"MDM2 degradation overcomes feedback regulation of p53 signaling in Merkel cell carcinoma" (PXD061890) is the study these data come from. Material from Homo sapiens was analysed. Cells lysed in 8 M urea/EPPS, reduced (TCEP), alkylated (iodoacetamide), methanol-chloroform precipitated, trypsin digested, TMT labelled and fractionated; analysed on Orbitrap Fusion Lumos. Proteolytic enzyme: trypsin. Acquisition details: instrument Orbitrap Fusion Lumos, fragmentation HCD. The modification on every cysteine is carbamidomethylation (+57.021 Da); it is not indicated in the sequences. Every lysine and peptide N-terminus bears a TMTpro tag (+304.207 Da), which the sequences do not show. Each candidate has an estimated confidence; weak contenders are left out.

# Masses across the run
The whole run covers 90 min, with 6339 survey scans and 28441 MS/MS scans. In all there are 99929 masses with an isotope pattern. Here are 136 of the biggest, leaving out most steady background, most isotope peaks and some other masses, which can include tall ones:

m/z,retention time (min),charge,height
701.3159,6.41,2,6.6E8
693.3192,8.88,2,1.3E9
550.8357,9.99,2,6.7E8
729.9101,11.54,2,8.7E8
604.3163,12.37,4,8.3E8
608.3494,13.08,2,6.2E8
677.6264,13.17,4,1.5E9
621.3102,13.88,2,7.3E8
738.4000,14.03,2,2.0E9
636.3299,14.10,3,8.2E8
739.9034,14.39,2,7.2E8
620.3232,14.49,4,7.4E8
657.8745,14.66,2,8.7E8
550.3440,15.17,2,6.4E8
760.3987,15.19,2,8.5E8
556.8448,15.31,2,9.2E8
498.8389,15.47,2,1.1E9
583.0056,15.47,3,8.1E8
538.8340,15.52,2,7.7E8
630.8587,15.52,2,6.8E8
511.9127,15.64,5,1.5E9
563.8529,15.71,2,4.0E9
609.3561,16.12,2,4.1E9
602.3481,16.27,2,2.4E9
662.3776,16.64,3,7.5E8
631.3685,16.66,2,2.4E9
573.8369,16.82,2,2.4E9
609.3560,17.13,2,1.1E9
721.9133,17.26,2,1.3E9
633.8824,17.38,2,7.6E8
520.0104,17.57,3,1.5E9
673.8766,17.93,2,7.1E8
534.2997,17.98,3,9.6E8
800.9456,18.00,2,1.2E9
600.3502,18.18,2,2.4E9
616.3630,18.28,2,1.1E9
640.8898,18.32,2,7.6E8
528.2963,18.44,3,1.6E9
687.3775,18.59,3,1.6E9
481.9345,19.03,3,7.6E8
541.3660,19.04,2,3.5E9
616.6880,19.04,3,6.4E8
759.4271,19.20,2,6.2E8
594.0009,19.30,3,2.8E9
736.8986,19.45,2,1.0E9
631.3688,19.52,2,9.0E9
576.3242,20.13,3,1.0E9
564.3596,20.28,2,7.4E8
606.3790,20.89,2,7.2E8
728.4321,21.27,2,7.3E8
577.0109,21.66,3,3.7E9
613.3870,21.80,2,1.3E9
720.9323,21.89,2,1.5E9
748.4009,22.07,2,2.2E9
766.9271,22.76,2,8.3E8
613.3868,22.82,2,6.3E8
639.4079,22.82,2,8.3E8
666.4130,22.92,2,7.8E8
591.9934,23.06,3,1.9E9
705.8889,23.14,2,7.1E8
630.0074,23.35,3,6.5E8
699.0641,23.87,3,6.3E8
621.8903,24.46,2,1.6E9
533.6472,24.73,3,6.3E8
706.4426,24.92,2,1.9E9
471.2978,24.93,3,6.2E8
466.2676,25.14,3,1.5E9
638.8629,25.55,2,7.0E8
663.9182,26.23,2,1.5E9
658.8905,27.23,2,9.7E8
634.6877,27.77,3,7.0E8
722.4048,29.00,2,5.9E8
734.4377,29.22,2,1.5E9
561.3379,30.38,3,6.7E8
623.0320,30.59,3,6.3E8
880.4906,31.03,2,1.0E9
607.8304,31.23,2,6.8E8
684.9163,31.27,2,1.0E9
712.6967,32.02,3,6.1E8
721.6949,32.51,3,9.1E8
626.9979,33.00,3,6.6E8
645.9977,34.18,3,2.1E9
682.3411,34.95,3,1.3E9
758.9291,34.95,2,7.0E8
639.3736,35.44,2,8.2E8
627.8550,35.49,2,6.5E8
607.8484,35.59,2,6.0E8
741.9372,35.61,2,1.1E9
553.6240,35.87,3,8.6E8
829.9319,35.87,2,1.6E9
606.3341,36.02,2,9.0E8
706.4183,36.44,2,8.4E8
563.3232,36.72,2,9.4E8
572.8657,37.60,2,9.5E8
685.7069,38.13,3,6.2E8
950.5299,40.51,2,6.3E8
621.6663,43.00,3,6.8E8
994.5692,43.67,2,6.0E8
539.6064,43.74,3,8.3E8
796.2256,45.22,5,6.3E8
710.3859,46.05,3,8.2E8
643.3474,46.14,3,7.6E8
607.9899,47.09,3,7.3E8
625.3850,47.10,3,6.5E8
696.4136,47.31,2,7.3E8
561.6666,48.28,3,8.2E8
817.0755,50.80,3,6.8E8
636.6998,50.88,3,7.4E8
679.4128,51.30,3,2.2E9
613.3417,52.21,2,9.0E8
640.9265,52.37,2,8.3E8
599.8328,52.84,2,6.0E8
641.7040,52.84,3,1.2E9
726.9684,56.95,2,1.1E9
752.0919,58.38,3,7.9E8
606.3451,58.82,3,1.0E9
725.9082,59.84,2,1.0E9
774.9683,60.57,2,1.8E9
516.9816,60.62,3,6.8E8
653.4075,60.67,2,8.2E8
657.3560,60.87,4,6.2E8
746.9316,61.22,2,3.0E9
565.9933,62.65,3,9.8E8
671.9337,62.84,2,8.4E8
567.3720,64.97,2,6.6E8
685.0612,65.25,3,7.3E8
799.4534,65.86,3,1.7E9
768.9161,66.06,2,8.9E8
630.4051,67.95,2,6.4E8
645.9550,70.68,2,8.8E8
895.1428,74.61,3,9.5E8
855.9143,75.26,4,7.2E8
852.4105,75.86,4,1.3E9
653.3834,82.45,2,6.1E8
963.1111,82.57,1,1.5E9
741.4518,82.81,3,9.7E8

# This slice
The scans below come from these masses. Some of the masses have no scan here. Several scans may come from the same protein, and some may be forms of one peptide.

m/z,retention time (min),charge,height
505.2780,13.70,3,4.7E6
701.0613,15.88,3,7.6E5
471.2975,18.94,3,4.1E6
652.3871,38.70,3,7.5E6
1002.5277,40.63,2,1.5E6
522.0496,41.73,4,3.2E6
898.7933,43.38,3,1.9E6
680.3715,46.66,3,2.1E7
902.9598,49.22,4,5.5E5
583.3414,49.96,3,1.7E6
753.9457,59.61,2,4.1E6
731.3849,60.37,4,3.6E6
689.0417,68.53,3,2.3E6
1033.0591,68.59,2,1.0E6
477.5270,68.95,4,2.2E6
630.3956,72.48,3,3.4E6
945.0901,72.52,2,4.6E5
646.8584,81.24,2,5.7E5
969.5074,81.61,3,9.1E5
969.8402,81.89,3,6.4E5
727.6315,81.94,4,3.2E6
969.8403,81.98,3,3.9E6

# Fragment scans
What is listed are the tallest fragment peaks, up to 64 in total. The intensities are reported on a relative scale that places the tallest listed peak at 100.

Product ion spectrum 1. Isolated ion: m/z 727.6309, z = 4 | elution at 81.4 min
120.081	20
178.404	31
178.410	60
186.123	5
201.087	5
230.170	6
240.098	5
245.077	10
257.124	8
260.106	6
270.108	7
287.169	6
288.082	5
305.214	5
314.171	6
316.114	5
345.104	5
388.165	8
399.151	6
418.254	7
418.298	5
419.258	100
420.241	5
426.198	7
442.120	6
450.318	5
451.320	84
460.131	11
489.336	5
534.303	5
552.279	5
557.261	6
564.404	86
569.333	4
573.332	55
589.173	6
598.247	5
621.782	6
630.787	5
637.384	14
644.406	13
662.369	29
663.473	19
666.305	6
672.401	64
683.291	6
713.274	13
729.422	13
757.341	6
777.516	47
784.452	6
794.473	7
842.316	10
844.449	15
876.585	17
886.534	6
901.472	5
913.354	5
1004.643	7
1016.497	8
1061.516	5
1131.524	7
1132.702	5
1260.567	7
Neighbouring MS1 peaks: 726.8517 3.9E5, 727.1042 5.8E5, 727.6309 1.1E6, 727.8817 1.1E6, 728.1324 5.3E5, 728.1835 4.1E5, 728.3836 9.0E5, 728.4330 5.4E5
Ions assigned:
| m/z | ion |
|---|---|
| 419.258 | b1 |
| 564.404 | y2 |
| 451.320 | y1 |
| 672.401 | b4 |
| 573.332 | b3 |
| 777.516 | y4 |
| 663.473 | y3 |
| 876.585 | y5 |
| 844.449 | b6 |
| 729.422 | b5 |
| 644.406 | a4 |
| 245.077 | DE internal |
| 1016.497 | b8 |
| 257.124 | QQ internal |
| 388.165 | MQQ internal |
| 426.198 | PGVGN[+0.9840] internal |
| 1004.643 | y6 |
| 1131.524 | b9 |
| 1260.567 | b10 |
| 260.106 | MQ internal |
| 314.171 | AEL internal |
| 305.214 | intact tag |
| 1132.702 | y7 |
| 201.087 | EA internal |
| 288.082 | N[+0.9840]GD internal |
| 316.114 | DEA internal |
| 345.104 | GN[+0.9840]GD internal |
| 901.472 | b7 |
Peptide matches:
1. NPGVGN[+0.9840]GDDEAAELMQQVNVLK 99%

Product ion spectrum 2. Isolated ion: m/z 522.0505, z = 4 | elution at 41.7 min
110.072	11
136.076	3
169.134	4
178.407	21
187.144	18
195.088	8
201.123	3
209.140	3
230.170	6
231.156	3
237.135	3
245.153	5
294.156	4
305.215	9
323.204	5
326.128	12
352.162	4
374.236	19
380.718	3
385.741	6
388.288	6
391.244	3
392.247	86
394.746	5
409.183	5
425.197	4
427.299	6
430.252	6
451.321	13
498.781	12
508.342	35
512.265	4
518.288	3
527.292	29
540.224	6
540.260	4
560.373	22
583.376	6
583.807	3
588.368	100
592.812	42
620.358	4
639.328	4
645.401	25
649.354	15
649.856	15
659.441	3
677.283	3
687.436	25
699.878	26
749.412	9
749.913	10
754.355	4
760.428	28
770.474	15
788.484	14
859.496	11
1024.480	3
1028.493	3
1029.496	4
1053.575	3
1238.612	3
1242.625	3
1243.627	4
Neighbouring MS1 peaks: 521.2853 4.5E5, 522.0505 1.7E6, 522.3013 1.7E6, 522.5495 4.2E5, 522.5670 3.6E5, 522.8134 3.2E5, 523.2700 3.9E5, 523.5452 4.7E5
Ions assigned:
| m/z | ion |
|---|---|
| 588.368 | b3 |
| 392.247 | b1 |
| 592.812 | y8++ |
| 508.342 | y2 |
| 527.292 | y7++ |
| 760.428 | y4 |
| 699.878 | y10++ |
| 645.401 | y3 |
| 687.436 | b4 |
| 560.373 | a3 |
| 770.474 | b5-H2O |
| 649.856 | y9++ 13C |
| 649.354 | y9++ |
| 788.484 | b5 |
| 451.321 | y1 |
| 326.128 | MGH internal |
| 498.781 | y6++ |
| 859.496 | y5 |
| 110.072 | H immonium |
| 749.913 | y11++ 13C |
| 305.215 | intact tag |
| 749.412 | y11++ |
| 195.088 | GH internal |
| 430.252 | y5++ |
| 409.183 | GHVD internal |
| 323.204 | y3++ |
| 352.162 | HVD internal |
| 425.197 | MGHV internal |
| 294.156 | GHV internal |
| 583.807 | y8-H2O++ |
| 201.123 | VT internal |
| 659.441 | a4 |
| 380.718 | y4++ |
| 1053.575 | y7 |
| 518.288 | y7-H2O++ |
| 237.135 | HV internal |
| 209.140 | HV-CO internal |
Peptide matches:
1. SPVVTIMGHVDHGK 99%

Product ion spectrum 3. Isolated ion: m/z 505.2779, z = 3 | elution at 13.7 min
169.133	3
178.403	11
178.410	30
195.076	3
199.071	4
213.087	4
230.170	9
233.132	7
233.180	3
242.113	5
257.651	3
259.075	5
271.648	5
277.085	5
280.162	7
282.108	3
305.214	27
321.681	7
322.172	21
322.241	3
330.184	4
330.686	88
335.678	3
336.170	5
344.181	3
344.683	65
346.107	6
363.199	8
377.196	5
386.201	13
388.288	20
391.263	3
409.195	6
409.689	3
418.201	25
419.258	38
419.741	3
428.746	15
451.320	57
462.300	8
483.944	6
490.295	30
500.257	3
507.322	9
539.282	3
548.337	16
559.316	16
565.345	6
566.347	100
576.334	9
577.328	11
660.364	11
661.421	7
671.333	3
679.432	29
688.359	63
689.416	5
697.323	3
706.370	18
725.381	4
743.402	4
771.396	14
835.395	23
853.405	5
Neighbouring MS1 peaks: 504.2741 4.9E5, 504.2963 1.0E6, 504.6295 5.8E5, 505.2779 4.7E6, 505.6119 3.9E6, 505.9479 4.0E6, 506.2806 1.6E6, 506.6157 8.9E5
Ions assigned: no assignments
Peptide matches: no reliable match

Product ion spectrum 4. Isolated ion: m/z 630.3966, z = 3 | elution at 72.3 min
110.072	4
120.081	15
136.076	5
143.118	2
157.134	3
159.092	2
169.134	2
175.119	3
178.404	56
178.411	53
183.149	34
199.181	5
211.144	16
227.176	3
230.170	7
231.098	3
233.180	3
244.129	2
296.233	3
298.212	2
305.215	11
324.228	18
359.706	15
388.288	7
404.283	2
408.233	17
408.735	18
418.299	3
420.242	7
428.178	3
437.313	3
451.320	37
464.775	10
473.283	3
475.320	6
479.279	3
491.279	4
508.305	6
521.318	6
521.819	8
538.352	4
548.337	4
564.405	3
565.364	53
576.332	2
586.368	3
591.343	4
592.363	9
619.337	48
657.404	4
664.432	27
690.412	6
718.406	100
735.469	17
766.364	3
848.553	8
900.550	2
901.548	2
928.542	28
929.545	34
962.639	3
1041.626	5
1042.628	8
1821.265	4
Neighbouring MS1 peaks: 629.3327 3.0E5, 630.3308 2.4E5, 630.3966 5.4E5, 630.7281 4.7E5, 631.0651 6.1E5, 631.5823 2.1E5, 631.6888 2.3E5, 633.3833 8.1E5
Ions assigned:
| m/z | ion |
|---|---|
| 718.406 | b4 |
| 565.364 | y2 |
| 619.337 | b3 |
| 451.320 | y1 |
| 183.149 | PI-CO internal |
| 928.542 | b6 |
| 664.432 | y3 |
| 324.228 | PII internal |
| 735.469 | y4 |
| 211.144 | PI internal |
| 305.215 | intact tag |
| 848.553 | y5 |
| 420.242 | b1 |
| 690.412 | a4 |
| 199.181 | II-CO internal |
| 1041.626 | b7 |
| 548.337 | y2-NH3 |
| 491.279 | b2 |
| 591.343 | a3 |
| 227.176 | II internal |
| 437.313 | PIIL internal |
| 298.212 | ILA internal |
| 901.548 | a6 13C |
| 900.550 | a6 |
Peptide matches:
1. DAQVPIILAVNK 99%

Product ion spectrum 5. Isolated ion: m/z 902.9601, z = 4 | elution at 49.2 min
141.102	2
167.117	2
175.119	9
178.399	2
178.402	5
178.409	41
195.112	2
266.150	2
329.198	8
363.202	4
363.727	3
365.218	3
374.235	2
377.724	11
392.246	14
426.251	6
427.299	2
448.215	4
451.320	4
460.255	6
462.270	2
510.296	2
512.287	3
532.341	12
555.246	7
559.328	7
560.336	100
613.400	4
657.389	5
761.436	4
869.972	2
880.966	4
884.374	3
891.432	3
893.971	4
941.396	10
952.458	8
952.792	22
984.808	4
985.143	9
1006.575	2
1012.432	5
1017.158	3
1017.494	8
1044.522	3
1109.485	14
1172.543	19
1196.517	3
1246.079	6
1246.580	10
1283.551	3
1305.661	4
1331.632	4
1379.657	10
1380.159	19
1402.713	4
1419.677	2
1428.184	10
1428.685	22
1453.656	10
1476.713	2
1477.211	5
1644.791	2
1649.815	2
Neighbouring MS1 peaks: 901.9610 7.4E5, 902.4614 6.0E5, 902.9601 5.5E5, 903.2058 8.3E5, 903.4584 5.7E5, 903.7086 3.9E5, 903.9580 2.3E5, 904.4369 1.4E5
Ions assigned:
| m/z | ion |
|---|---|
| 560.336 | b3 |
| 1428.685 | y29++ 13C |
| 952.792 | y29+++ 13C |
| 1172.543 | y24++ |
| 1380.159 | y28++ 13C |
| 1109.485 | y11 |
| 392.246 | b1 |
| 532.341 | a3 |
| 1453.656 | y15 |
| 1379.657 | y28++ |
| 1246.580 | y25++ 13C |
| 1428.184 | y29++ |
| 941.396 | y9 |
| 175.119 | y1 |
| 985.143 | y30+++ 13C |
| 952.458 | y29+++ |
| 1017.494 | y31+++ 13C |
| 555.246 | y11++ |
| 460.255 | PAPPP internal |
| 1246.079 | y25++ |
| 657.389 | b4 |
| 1012.432 | y10 |
| 1477.211 | y30++ 13C |
| 984.808 | y30+++ |
| 448.215 | y4 |
| 363.202 | PAPP internal |
| 1283.551 | y13 |
| 365.218 | PPAV internal |
| 1017.158 | y31+++ |
| 1196.517 | y12 |
| 512.287 | PPAVF internal |
| 884.374 | y8 |
| 1419.677 | y29-NH3++ |
| 167.117 | PP-CO internal |
| 1476.713 | y30++ |
| 266.150 | PAP internal |
| 195.112 | PP internal |
| 462.270 | PPPAV internal |
Peptide matches:
1. SPAPPPPAVFPAARPEPGDGLSSPAGGSYETGDR 90%

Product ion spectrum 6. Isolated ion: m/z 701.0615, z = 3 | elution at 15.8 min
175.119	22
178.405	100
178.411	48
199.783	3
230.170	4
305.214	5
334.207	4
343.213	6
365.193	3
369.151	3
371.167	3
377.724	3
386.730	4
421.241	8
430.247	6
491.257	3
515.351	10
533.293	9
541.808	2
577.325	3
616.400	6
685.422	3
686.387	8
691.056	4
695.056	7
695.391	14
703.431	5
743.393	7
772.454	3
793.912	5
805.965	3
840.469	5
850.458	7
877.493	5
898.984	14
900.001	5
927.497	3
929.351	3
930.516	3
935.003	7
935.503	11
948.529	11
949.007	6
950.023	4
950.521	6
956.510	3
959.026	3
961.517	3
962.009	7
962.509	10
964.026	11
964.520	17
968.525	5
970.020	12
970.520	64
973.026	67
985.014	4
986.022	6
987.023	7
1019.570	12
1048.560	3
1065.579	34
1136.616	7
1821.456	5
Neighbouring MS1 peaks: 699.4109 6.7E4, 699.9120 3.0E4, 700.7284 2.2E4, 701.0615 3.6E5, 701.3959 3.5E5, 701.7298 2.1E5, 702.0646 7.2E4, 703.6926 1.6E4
Ions assigned:
| m/z | ion |
|---|---|
| 1065.579 | y9-NH3 |
| 175.119 | y1 |
| 964.520 | b16++ 13C |
| 695.391 | parent-NH3+++ |
| 1019.570 | b8 |
| 948.529 | b7 |
| 964.026 | b16++ |
| 515.351 | b2 |
| 533.293 | y9-NH3++ |
| 1136.616 | y10-NH3 |
| 850.458 | y16++ |
| 695.056 | parent-H2O+++ |
| 743.393 | y14++ |
| 616.400 | b3 |
| 793.912 | y15++ |
| 840.469 | y7-NH3 |
| 703.431 | b4 |
| 900.001 | b15++ |
| 877.493 | b6 |
| 305.214 | intact tag |
| 968.525 | y8-NH3 |
| 685.422 | b4-H2O |
| 491.257 | y4 |
| 772.454 | b5-H2O |
| 805.965 | b13++ |
| 577.325 | y10++ |
| 930.516 | b7-H2O |
| 541.808 | y9++ |
Peptide matches:
1. PLTSSSAAPQRPISTQR 99%

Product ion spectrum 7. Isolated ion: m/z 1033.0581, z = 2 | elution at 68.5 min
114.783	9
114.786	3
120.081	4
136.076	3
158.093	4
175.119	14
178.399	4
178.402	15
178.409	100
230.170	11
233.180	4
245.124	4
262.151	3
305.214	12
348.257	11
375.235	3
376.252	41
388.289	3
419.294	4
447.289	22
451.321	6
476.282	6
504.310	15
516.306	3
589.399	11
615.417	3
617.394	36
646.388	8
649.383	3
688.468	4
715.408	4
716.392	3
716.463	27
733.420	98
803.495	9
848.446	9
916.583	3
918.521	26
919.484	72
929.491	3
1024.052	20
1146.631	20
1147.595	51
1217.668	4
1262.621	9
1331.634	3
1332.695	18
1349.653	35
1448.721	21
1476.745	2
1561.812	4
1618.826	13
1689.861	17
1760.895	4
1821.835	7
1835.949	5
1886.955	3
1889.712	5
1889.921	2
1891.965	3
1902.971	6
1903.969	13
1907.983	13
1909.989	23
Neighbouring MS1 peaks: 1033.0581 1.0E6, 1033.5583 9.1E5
Ions assigned:
| m/z | ion |
|---|---|
| 733.420 | y7 |
| 919.484 | y9 |
| 1147.595 | y11 |
| 376.252 | b1 |
| 617.394 | b4 |
| 1349.653 | y13 |
| 716.463 | b5 |
| 918.521 | b7 |
| 447.289 | b2 |
| 1448.721 | y14 |
| 1024.052 | parent-H2O++ |
| 1146.631 | b9 |
| 1332.695 | b11 |
| 1689.861 | y17 |
| 504.310 | b3 |
| 175.119 | y1 |
| 1618.826 | y16 |
| 305.214 | intact tag |
| 348.257 | a1 |
| 589.399 | a4 |
| 1262.621 | y12 |
| 848.446 | y8 |
| 803.495 | b6 |
| 646.388 | y6 |
| 476.282 | y4 |
| 715.408 | y7-H2O |
| 1217.668 | b10 |
| 1561.812 | y15 |
| 245.124 | y2-NH3 |
| 688.468 | a5 |
| 419.294 | a2 |
| 158.093 | y1-NH3 |
| 375.235 | y3 |
| 1331.634 | y13-H2O |
| 262.151 | y2 |
| 716.392 | y7-NH3 |
| 1476.745 | b13 |
Peptide matches:
1. AAGLVSDLDADSGLTLSR 99%

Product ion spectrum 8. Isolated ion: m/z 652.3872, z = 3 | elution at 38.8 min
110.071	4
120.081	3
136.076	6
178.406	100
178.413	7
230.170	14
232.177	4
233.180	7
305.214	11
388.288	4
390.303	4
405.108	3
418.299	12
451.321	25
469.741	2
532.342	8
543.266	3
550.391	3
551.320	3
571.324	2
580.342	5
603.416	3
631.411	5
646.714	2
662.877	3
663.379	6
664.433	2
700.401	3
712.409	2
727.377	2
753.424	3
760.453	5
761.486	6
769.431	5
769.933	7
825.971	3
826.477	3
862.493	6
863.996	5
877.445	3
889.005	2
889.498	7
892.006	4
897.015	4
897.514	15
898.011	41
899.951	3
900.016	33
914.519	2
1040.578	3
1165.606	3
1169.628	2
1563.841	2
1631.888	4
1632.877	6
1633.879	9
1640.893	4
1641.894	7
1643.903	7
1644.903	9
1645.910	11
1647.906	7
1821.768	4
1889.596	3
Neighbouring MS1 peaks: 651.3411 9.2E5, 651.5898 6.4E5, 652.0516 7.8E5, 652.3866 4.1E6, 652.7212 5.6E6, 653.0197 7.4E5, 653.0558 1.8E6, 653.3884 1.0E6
Ions assigned: no assignments
Peptide matches: no reliable match

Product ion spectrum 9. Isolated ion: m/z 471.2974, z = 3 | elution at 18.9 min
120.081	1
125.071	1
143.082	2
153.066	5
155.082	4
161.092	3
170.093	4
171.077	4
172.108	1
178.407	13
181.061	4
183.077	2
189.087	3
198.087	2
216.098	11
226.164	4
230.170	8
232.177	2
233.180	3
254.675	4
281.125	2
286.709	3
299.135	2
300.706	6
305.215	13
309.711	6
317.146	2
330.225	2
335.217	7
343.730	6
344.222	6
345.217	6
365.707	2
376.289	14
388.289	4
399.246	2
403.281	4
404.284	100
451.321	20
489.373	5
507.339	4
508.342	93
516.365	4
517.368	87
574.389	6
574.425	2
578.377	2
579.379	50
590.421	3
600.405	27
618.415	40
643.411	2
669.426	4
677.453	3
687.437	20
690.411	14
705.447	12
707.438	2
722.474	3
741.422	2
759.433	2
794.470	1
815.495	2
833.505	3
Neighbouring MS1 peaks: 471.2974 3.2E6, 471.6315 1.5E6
Ions assigned:
| m/z | ion |
|---|---|
| 404.284 | b1 |
| 508.342 | y2 |
| 517.368 | b2 |
| 579.379 | y3 |
| 618.415 | b3 |
| 600.405 | b3-H2O |
| 451.321 | y1 |
| 687.437 | b4-H2O |
| 690.411 | y4-NH3 |
| 376.289 | a1 |
| 305.215 | intact tag |
| 705.447 | b4 |
| 216.098 | SQ internal |
| 489.373 | a2 |
| 226.164 | y1++ |
| 171.077 | TS-H2O internal |
| 254.675 | y2++ |
| 833.505 | b5 |
| 161.092 | TS-CO internal |
| 677.453 | a4 |
| 189.087 | TS internal |
| 590.421 | a3 |
| 198.087 | SQ-H2O internal |
| 707.438 | y4 |
| 299.135 | TSQ-H2O internal |
| 815.495 | b5-H2O |
| 317.146 | TSQ internal |
| 794.470 | y5 |
Peptide matches:
1. VITSQAGK 99%

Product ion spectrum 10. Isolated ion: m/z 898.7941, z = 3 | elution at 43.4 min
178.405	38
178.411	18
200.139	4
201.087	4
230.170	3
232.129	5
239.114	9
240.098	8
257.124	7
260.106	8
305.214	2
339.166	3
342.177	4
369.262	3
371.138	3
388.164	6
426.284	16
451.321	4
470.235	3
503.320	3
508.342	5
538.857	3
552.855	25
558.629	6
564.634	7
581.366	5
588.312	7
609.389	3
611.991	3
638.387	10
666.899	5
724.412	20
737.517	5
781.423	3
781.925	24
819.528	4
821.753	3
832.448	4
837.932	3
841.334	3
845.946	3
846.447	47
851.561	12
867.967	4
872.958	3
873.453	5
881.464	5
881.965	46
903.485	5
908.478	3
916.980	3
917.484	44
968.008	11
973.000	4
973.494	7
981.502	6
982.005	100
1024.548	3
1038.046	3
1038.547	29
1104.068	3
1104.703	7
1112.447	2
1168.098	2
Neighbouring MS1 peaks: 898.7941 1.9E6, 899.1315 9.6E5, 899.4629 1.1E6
Ions assigned:
| m/z | ion |
|---|---|
| 982.005 | b14++ |
| 846.447 | b11++ |
| 881.965 | b12++ |
| 917.484 | b13++ |
| 1038.547 | b15++ |
| 552.855 | b5++ |
| 781.925 | b10++ |
| 724.412 | b9++ |
| 426.284 | b2++ |
| 851.561 | b2 |
| 638.387 | b7++ |
| 260.106 | MQ internal |
| 973.494 | b14-NH3++ |
| 1104.703 | b5 |
| 257.124 | QQ internal |
| 388.164 | MQQ internal |
| 737.517 | b1 |
| 666.899 | b8++ |
| 232.129 | y2 |
| 581.366 | b6++ |
| 873.453 | b12-NH3++ |
| 201.087 | EA internal |
| 973.000 | b14-H2O++ |
| 342.177 | y3-H2O |
| 470.235 | y4-H2O |
| 908.478 | b13-H2O++ |
| 1104.068 | b16++ |
| 872.958 | b12-H2O++ |
| 503.320 | b4++ |
| 369.262 | b1++ |
| 837.932 | b11-NH3++ |
| 305.214 | intact tag |
| 1168.098 | b17++ |
Peptide matches:
1. KNPGVGNGDDEAAELMQQVN 99%

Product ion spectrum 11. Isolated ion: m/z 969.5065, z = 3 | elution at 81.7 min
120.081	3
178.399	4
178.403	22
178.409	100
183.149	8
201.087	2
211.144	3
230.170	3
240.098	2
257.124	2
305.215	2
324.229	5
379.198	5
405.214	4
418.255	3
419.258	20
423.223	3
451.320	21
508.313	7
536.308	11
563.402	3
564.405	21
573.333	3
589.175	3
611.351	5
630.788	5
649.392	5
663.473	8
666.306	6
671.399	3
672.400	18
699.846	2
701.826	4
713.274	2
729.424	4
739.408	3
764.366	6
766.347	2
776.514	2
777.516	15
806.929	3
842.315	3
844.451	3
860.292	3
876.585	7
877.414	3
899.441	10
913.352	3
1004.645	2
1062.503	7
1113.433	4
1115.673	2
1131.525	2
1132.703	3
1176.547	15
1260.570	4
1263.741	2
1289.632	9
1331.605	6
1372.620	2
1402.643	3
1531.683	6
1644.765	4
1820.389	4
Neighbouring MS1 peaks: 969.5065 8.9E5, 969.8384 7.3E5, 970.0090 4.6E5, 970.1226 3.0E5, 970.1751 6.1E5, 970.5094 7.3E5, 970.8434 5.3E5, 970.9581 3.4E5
Compared with scan 1, this peptide measures about 1.00 Da lighter. The peaks in common include that scan's b5, y1, y2, y3, y4, y5, y6 and y7.
Ions assigned:
| m/z | ion |
|---|---|
| 451.320 | y1 |
| 564.405 | y2 |
| 419.258 | b1 |
| 672.400 | b4 |
| 777.516 | y4 |
| 663.473 | y3 |
| 876.585 | y5 |
| 729.424 | b5 |
| 1132.703 | y7 |
| 573.333 | b3 |
| 305.215 | intact tag |
| 1004.645 | y6 |
| 1263.741 | y8 |
| 1115.673 | y7-NH3 |
Peptide matches:
1. NPGVGNGDDEAAELMQQVNVLK 90%

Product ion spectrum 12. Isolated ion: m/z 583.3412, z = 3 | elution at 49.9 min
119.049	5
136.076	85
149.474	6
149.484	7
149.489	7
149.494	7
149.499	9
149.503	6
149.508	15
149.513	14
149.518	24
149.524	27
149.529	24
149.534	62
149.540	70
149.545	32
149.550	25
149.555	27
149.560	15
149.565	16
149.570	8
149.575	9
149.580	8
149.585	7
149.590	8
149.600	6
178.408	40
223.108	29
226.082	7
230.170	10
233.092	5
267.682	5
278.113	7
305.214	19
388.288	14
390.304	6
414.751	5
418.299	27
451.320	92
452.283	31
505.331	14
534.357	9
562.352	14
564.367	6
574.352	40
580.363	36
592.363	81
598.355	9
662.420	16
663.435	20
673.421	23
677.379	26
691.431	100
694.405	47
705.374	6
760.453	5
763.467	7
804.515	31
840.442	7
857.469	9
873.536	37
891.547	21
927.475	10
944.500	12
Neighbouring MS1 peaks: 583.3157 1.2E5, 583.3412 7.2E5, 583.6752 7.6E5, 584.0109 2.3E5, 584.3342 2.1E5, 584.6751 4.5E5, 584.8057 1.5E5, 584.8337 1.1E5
Ions assigned:
| m/z | ion |
|---|---|
| 691.431 | b4 |
| 451.320 | y1 |
| 136.076 | Y immonium |
| 592.363 | b3 |
| 694.405 | y3 |
| 574.352 | b3-H2O |
| 873.536 | b6-H2O |
| 580.363 | y2 |
| 804.515 | b5 |
| 418.299 | b1 |
| 677.379 | y3-NH3 |
| 673.421 | b4-H2O |
| 891.547 | b6 |
| 663.435 | a4 |
| 305.214 | intact tag |
| 505.331 | b2 |
| 562.352 | y2-H2O |
| 944.500 | y5 |
| 927.475 | y5-NH3 |
| 857.469 | y4 |
| 278.113 | YN internal |
| 840.442 | y4-NH3 |
| 564.367 | a3 |
| 390.304 | a1 |
Peptide matches:
1. ISSVLSYNEK 99%

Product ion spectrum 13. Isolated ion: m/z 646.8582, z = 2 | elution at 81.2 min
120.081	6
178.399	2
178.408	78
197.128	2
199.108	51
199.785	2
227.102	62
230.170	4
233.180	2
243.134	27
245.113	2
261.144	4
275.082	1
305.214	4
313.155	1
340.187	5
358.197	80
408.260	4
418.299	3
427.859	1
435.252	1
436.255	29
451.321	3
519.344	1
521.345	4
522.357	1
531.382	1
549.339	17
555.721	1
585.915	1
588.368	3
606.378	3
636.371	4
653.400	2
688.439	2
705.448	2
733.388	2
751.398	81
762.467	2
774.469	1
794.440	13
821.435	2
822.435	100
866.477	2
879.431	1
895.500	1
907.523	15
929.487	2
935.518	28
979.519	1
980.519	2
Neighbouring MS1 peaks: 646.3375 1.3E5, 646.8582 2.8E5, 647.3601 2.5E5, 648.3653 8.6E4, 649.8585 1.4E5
Ions assigned:
| m/z | ion |
|---|---|
| 822.435 | b5 |
| 751.398 | b4 |
| 358.197 | y3 |
| 227.102 | PE internal |
| 199.108 | PE-CO internal |
| 436.255 | b1 |
| 935.518 | b6 |
| 243.134 | y2-H2O |
| 549.339 | b2 |
| 907.523 | a6 |
| 794.440 | a5 |
| 340.187 | y3-H2O |
| 305.214 | intact tag |
| 521.345 | a2 |
| 261.144 | y2 |
| 408.260 | a1 |
| 636.371 | b3 |
| 733.388 | b4-H2O |
Peptide matches:
1. MISDAIPEL 99%

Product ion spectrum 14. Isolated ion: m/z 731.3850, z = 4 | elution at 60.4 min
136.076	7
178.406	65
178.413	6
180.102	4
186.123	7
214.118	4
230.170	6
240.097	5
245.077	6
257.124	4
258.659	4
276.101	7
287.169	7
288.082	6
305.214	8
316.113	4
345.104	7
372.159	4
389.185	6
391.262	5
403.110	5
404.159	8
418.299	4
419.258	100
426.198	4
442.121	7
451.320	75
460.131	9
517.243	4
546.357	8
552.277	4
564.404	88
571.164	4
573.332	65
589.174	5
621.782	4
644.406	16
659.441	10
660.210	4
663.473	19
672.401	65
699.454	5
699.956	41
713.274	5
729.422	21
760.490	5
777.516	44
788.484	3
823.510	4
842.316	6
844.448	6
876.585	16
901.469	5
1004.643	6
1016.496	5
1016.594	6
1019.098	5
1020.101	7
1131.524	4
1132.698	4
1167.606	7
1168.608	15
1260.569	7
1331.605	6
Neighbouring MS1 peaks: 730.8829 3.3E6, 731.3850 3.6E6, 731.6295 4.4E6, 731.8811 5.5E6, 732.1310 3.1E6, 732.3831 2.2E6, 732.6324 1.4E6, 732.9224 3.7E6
Against scan 11, this peptide measures about 16.01 Da heavier. The peaks in common include that scan's b5, y1, y2, y3, y4, y5, y6 and y7.
Ions assigned:
| m/z | ion |
|---|---|
| 419.258 | b1 |
| 564.404 | y2 |
| 451.320 | y1 |
| 672.401 | b4 |
| 573.332 | b3 |
| 777.516 | y4 |
| 729.422 | b5 |
| 663.473 | y3 |
| 876.585 | y5 |
| 644.406 | a4 |
| 305.214 | intact tag |
| 404.159 | M[+15.9949]QQ internal |
| 276.101 | M[+15.9949]Q internal |
| 186.123 | VN-CO internal |
| 389.185 | LM[+15.9949]Q internal |
| 245.077 | DE internal |
| 288.082 | GDD internal |
| 1004.643 | y6 |
| 391.262 | a1 |
| 760.490 | y4-NH3 |
| 517.243 | LM[+15.9949]QQ internal |
| 214.118 | VN internal |
| 257.124 | QQ internal |
| 1132.698 | y7 |
| 316.113 | DEA internal |
Peptide matches:
1. NPGVGNGDDEAAELM[+15.9949]QQVNVLK 99%

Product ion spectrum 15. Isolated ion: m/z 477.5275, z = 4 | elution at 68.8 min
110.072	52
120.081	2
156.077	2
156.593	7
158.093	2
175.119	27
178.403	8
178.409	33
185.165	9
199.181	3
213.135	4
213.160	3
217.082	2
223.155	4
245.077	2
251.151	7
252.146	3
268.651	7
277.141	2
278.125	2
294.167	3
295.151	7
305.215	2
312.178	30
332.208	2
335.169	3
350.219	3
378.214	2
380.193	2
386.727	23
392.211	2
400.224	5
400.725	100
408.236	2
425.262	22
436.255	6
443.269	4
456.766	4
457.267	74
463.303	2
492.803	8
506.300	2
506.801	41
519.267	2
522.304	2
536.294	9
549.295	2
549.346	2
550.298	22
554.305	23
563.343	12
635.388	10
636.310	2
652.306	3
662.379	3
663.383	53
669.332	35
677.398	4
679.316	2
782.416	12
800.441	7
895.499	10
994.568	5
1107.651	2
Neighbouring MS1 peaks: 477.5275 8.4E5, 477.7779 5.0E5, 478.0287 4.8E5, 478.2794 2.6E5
Ions assigned:
| m/z | ion |
|---|---|
| 400.725 | b4++ |
| 457.267 | b5++ |
| 663.383 | b3 |
| 110.072 | H immonium |
| 506.801 | b6++ |
| 669.332 | y5 |
| 312.178 | y2 |
| 175.119 | y1 |
| 554.305 | y4 |
| 550.298 | b2 |
| 425.262 | y3 |
| 782.416 | y6 |
| 563.343 | b7++ |
| 635.388 | a3 |
| 895.499 | y7 |
| 536.294 | y4-H2O |
| 185.165 | LV-CO internal |
| 251.151 | LH internal |
| 268.651 | y4-H2O++ |
| 156.593 | y2++ |
| 800.441 | b4 |
| 295.151 | y2-NH3 |
| 436.255 | b1 |
| 994.568 | y8 |
| 223.155 | LH-CO internal |
| 213.135 | y3++ |
| 677.398 | b9++ |
| 335.169 | y5++ |
| 213.160 | LV internal |
| 652.306 | y5-NH3 |
| 294.167 | y2-H2O |
| 350.219 | HLV internal |
| 158.093 | y1-NH3 |
| 245.077 | DE internal |
| 463.303 | LHLV internal |
| 1107.651 | y9 |
| 392.211 | b4-NH3++ |
| 522.304 | a2 |
| 408.236 | y3-NH3 |
| 217.082 | DE-CO internal |
| 380.193 | ELH internal |
| 305.215 | intact tag |
Peptide matches:
1. MNLHLVLIDELHR 99%

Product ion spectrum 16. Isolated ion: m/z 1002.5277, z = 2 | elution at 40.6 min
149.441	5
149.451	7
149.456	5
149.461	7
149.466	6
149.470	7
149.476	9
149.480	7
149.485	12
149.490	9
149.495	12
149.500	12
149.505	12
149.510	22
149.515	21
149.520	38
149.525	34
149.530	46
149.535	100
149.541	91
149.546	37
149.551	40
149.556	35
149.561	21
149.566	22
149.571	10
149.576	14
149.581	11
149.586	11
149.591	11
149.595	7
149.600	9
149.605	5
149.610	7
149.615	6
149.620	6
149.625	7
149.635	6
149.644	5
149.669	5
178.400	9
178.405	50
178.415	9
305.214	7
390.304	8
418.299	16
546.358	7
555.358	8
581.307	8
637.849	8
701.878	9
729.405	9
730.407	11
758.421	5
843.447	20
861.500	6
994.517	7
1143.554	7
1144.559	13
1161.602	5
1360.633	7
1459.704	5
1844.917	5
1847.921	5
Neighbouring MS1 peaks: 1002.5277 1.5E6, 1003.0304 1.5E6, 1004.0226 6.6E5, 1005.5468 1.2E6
Ions assigned:
| m/z | ion |
|---|---|
| 843.447 | y7 |
| 418.299 | b1 |
| 729.405 | y6 |
| 390.304 | a1 |
| 1143.554 | y10 |
| 305.214 | intact tag |
| 546.358 | b2 |
| 861.500 | b5 |
| 1161.602 | b8 |
Peptide matches:
1. IQVTDANDNPPVFNR 90%

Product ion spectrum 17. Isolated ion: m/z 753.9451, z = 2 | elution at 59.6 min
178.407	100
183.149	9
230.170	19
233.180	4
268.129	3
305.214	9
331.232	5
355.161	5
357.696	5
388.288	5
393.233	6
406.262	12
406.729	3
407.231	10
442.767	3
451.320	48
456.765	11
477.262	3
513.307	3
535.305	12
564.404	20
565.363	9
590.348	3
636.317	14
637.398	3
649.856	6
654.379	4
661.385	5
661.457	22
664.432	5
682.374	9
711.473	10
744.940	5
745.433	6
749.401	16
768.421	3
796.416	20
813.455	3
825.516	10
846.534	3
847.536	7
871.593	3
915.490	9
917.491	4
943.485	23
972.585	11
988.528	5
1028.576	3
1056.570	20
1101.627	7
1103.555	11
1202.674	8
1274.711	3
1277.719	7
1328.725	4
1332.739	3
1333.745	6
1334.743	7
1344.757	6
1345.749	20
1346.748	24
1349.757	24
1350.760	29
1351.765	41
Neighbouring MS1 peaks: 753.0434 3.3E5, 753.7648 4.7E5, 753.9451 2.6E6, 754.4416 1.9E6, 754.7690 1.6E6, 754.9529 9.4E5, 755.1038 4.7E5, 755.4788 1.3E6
Ions assigned:
| m/z | ion |
|---|---|
| 451.320 | y1 |
| 943.485 | b5 |
| 796.416 | b4 |
| 564.404 | y2 |
| 1056.570 | b6 |
| 535.305 | b2 |
| 406.262 | b1 |
| 972.585 | y5 |
| 825.516 | y4 |
| 711.473 | y3 |
| 915.490 | a5 |
| 682.374 | b3 |
| 305.214 | intact tag |
| 1101.627 | y6 |
| 745.433 | parent-NH3++ |
| 744.940 | parent-H2O++ |
| 654.379 | a3 |
| 1028.576 | a6 |
| 768.421 | a4 |
Peptide matches:
1. TEFNFLK 99%

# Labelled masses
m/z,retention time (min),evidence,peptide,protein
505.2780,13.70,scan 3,not assigned,-
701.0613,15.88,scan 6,PLTSSSAAPQRPISTQR,MAPRE1
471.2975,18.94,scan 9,VITSQAGK,MEF2D
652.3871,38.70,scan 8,not assigned,-
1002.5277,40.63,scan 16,IQVTDANDNPPVFNR,PCDHGB5
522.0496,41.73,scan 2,SPVVTIMGHVDHGK,MTIF2
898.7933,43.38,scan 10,KNPGVGNGDDEAAELMQQVN,MAPRE1
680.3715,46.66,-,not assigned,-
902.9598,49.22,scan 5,SPAPPPPAVFPAARPEPGDGLSSPAGGSYETGDR,MEF2D
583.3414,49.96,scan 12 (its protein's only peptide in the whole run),ISSVLSYNEK,NIN (rests on one peptide)
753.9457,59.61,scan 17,TEFNFLK,PCDHGB5 (or a close relative)
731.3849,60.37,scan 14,NPGVGNGDDEAAELM[+15.9949]QQVNVLK,MAPRE1
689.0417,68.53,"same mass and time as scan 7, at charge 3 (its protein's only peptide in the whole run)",AAGLVSDLDADSGLTLSR,TARS2 (rests on one peptide)
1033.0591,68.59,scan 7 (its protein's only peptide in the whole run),AAGLVSDLDADSGLTLSR,TARS2 (rests on one peptide)
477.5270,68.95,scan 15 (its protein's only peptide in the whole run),MNLHLVLIDELHR,EXOC4 (rests on one peptide)
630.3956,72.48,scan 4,DAQVPIILAVNK,MTIF2
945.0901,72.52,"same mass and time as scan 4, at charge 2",DAQVPIILAVNK,MTIF2
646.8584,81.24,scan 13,MISDAIPEL,MDH2
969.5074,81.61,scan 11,NPGVGNGDDEAAELMQQVNVLK,MAPRE1
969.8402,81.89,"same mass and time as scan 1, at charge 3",NPGVGN[+0.9840]GDDEAAELMQQVNVLK,MAPRE1
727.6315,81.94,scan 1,NPGVGN[+0.9840]GDDEAAELMQQVNVLK,MAPRE1
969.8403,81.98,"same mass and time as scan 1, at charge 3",NPGVGN[+0.9840]GDDEAAELMQQVNVLK,MAPRE1

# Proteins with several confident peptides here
- Scans 1, 6, 10, 11 and 14: 3 peptides of Microtubule-associated protein RP/EB family member 1 (MAPRE1, Q15691). These scans cover residues 152-168 and 182-204 of its 268 residues.
- Scans 2 and 4: 2 peptides of Translation initiation factor IF-2, mitochondrial (MTIF2, P46199). These scans cover residues 180-193 and 278-289 of its 727 residues.
- Scans 5 and 9: 2 peptides of Myocyte-specific enhancer factor 2D (MEF2D, Q14814). These scans cover residues 272-279 and 450-483 of its 521 residues.
- Scans 16 and 17: 2 peptides of Protocadherin gamma-B5 (PCDHGB5, Q9Y5G0). These scans cover residues 230-244 and 758-764 of its 923 residues. 1 of the peptides could also come from a close relative.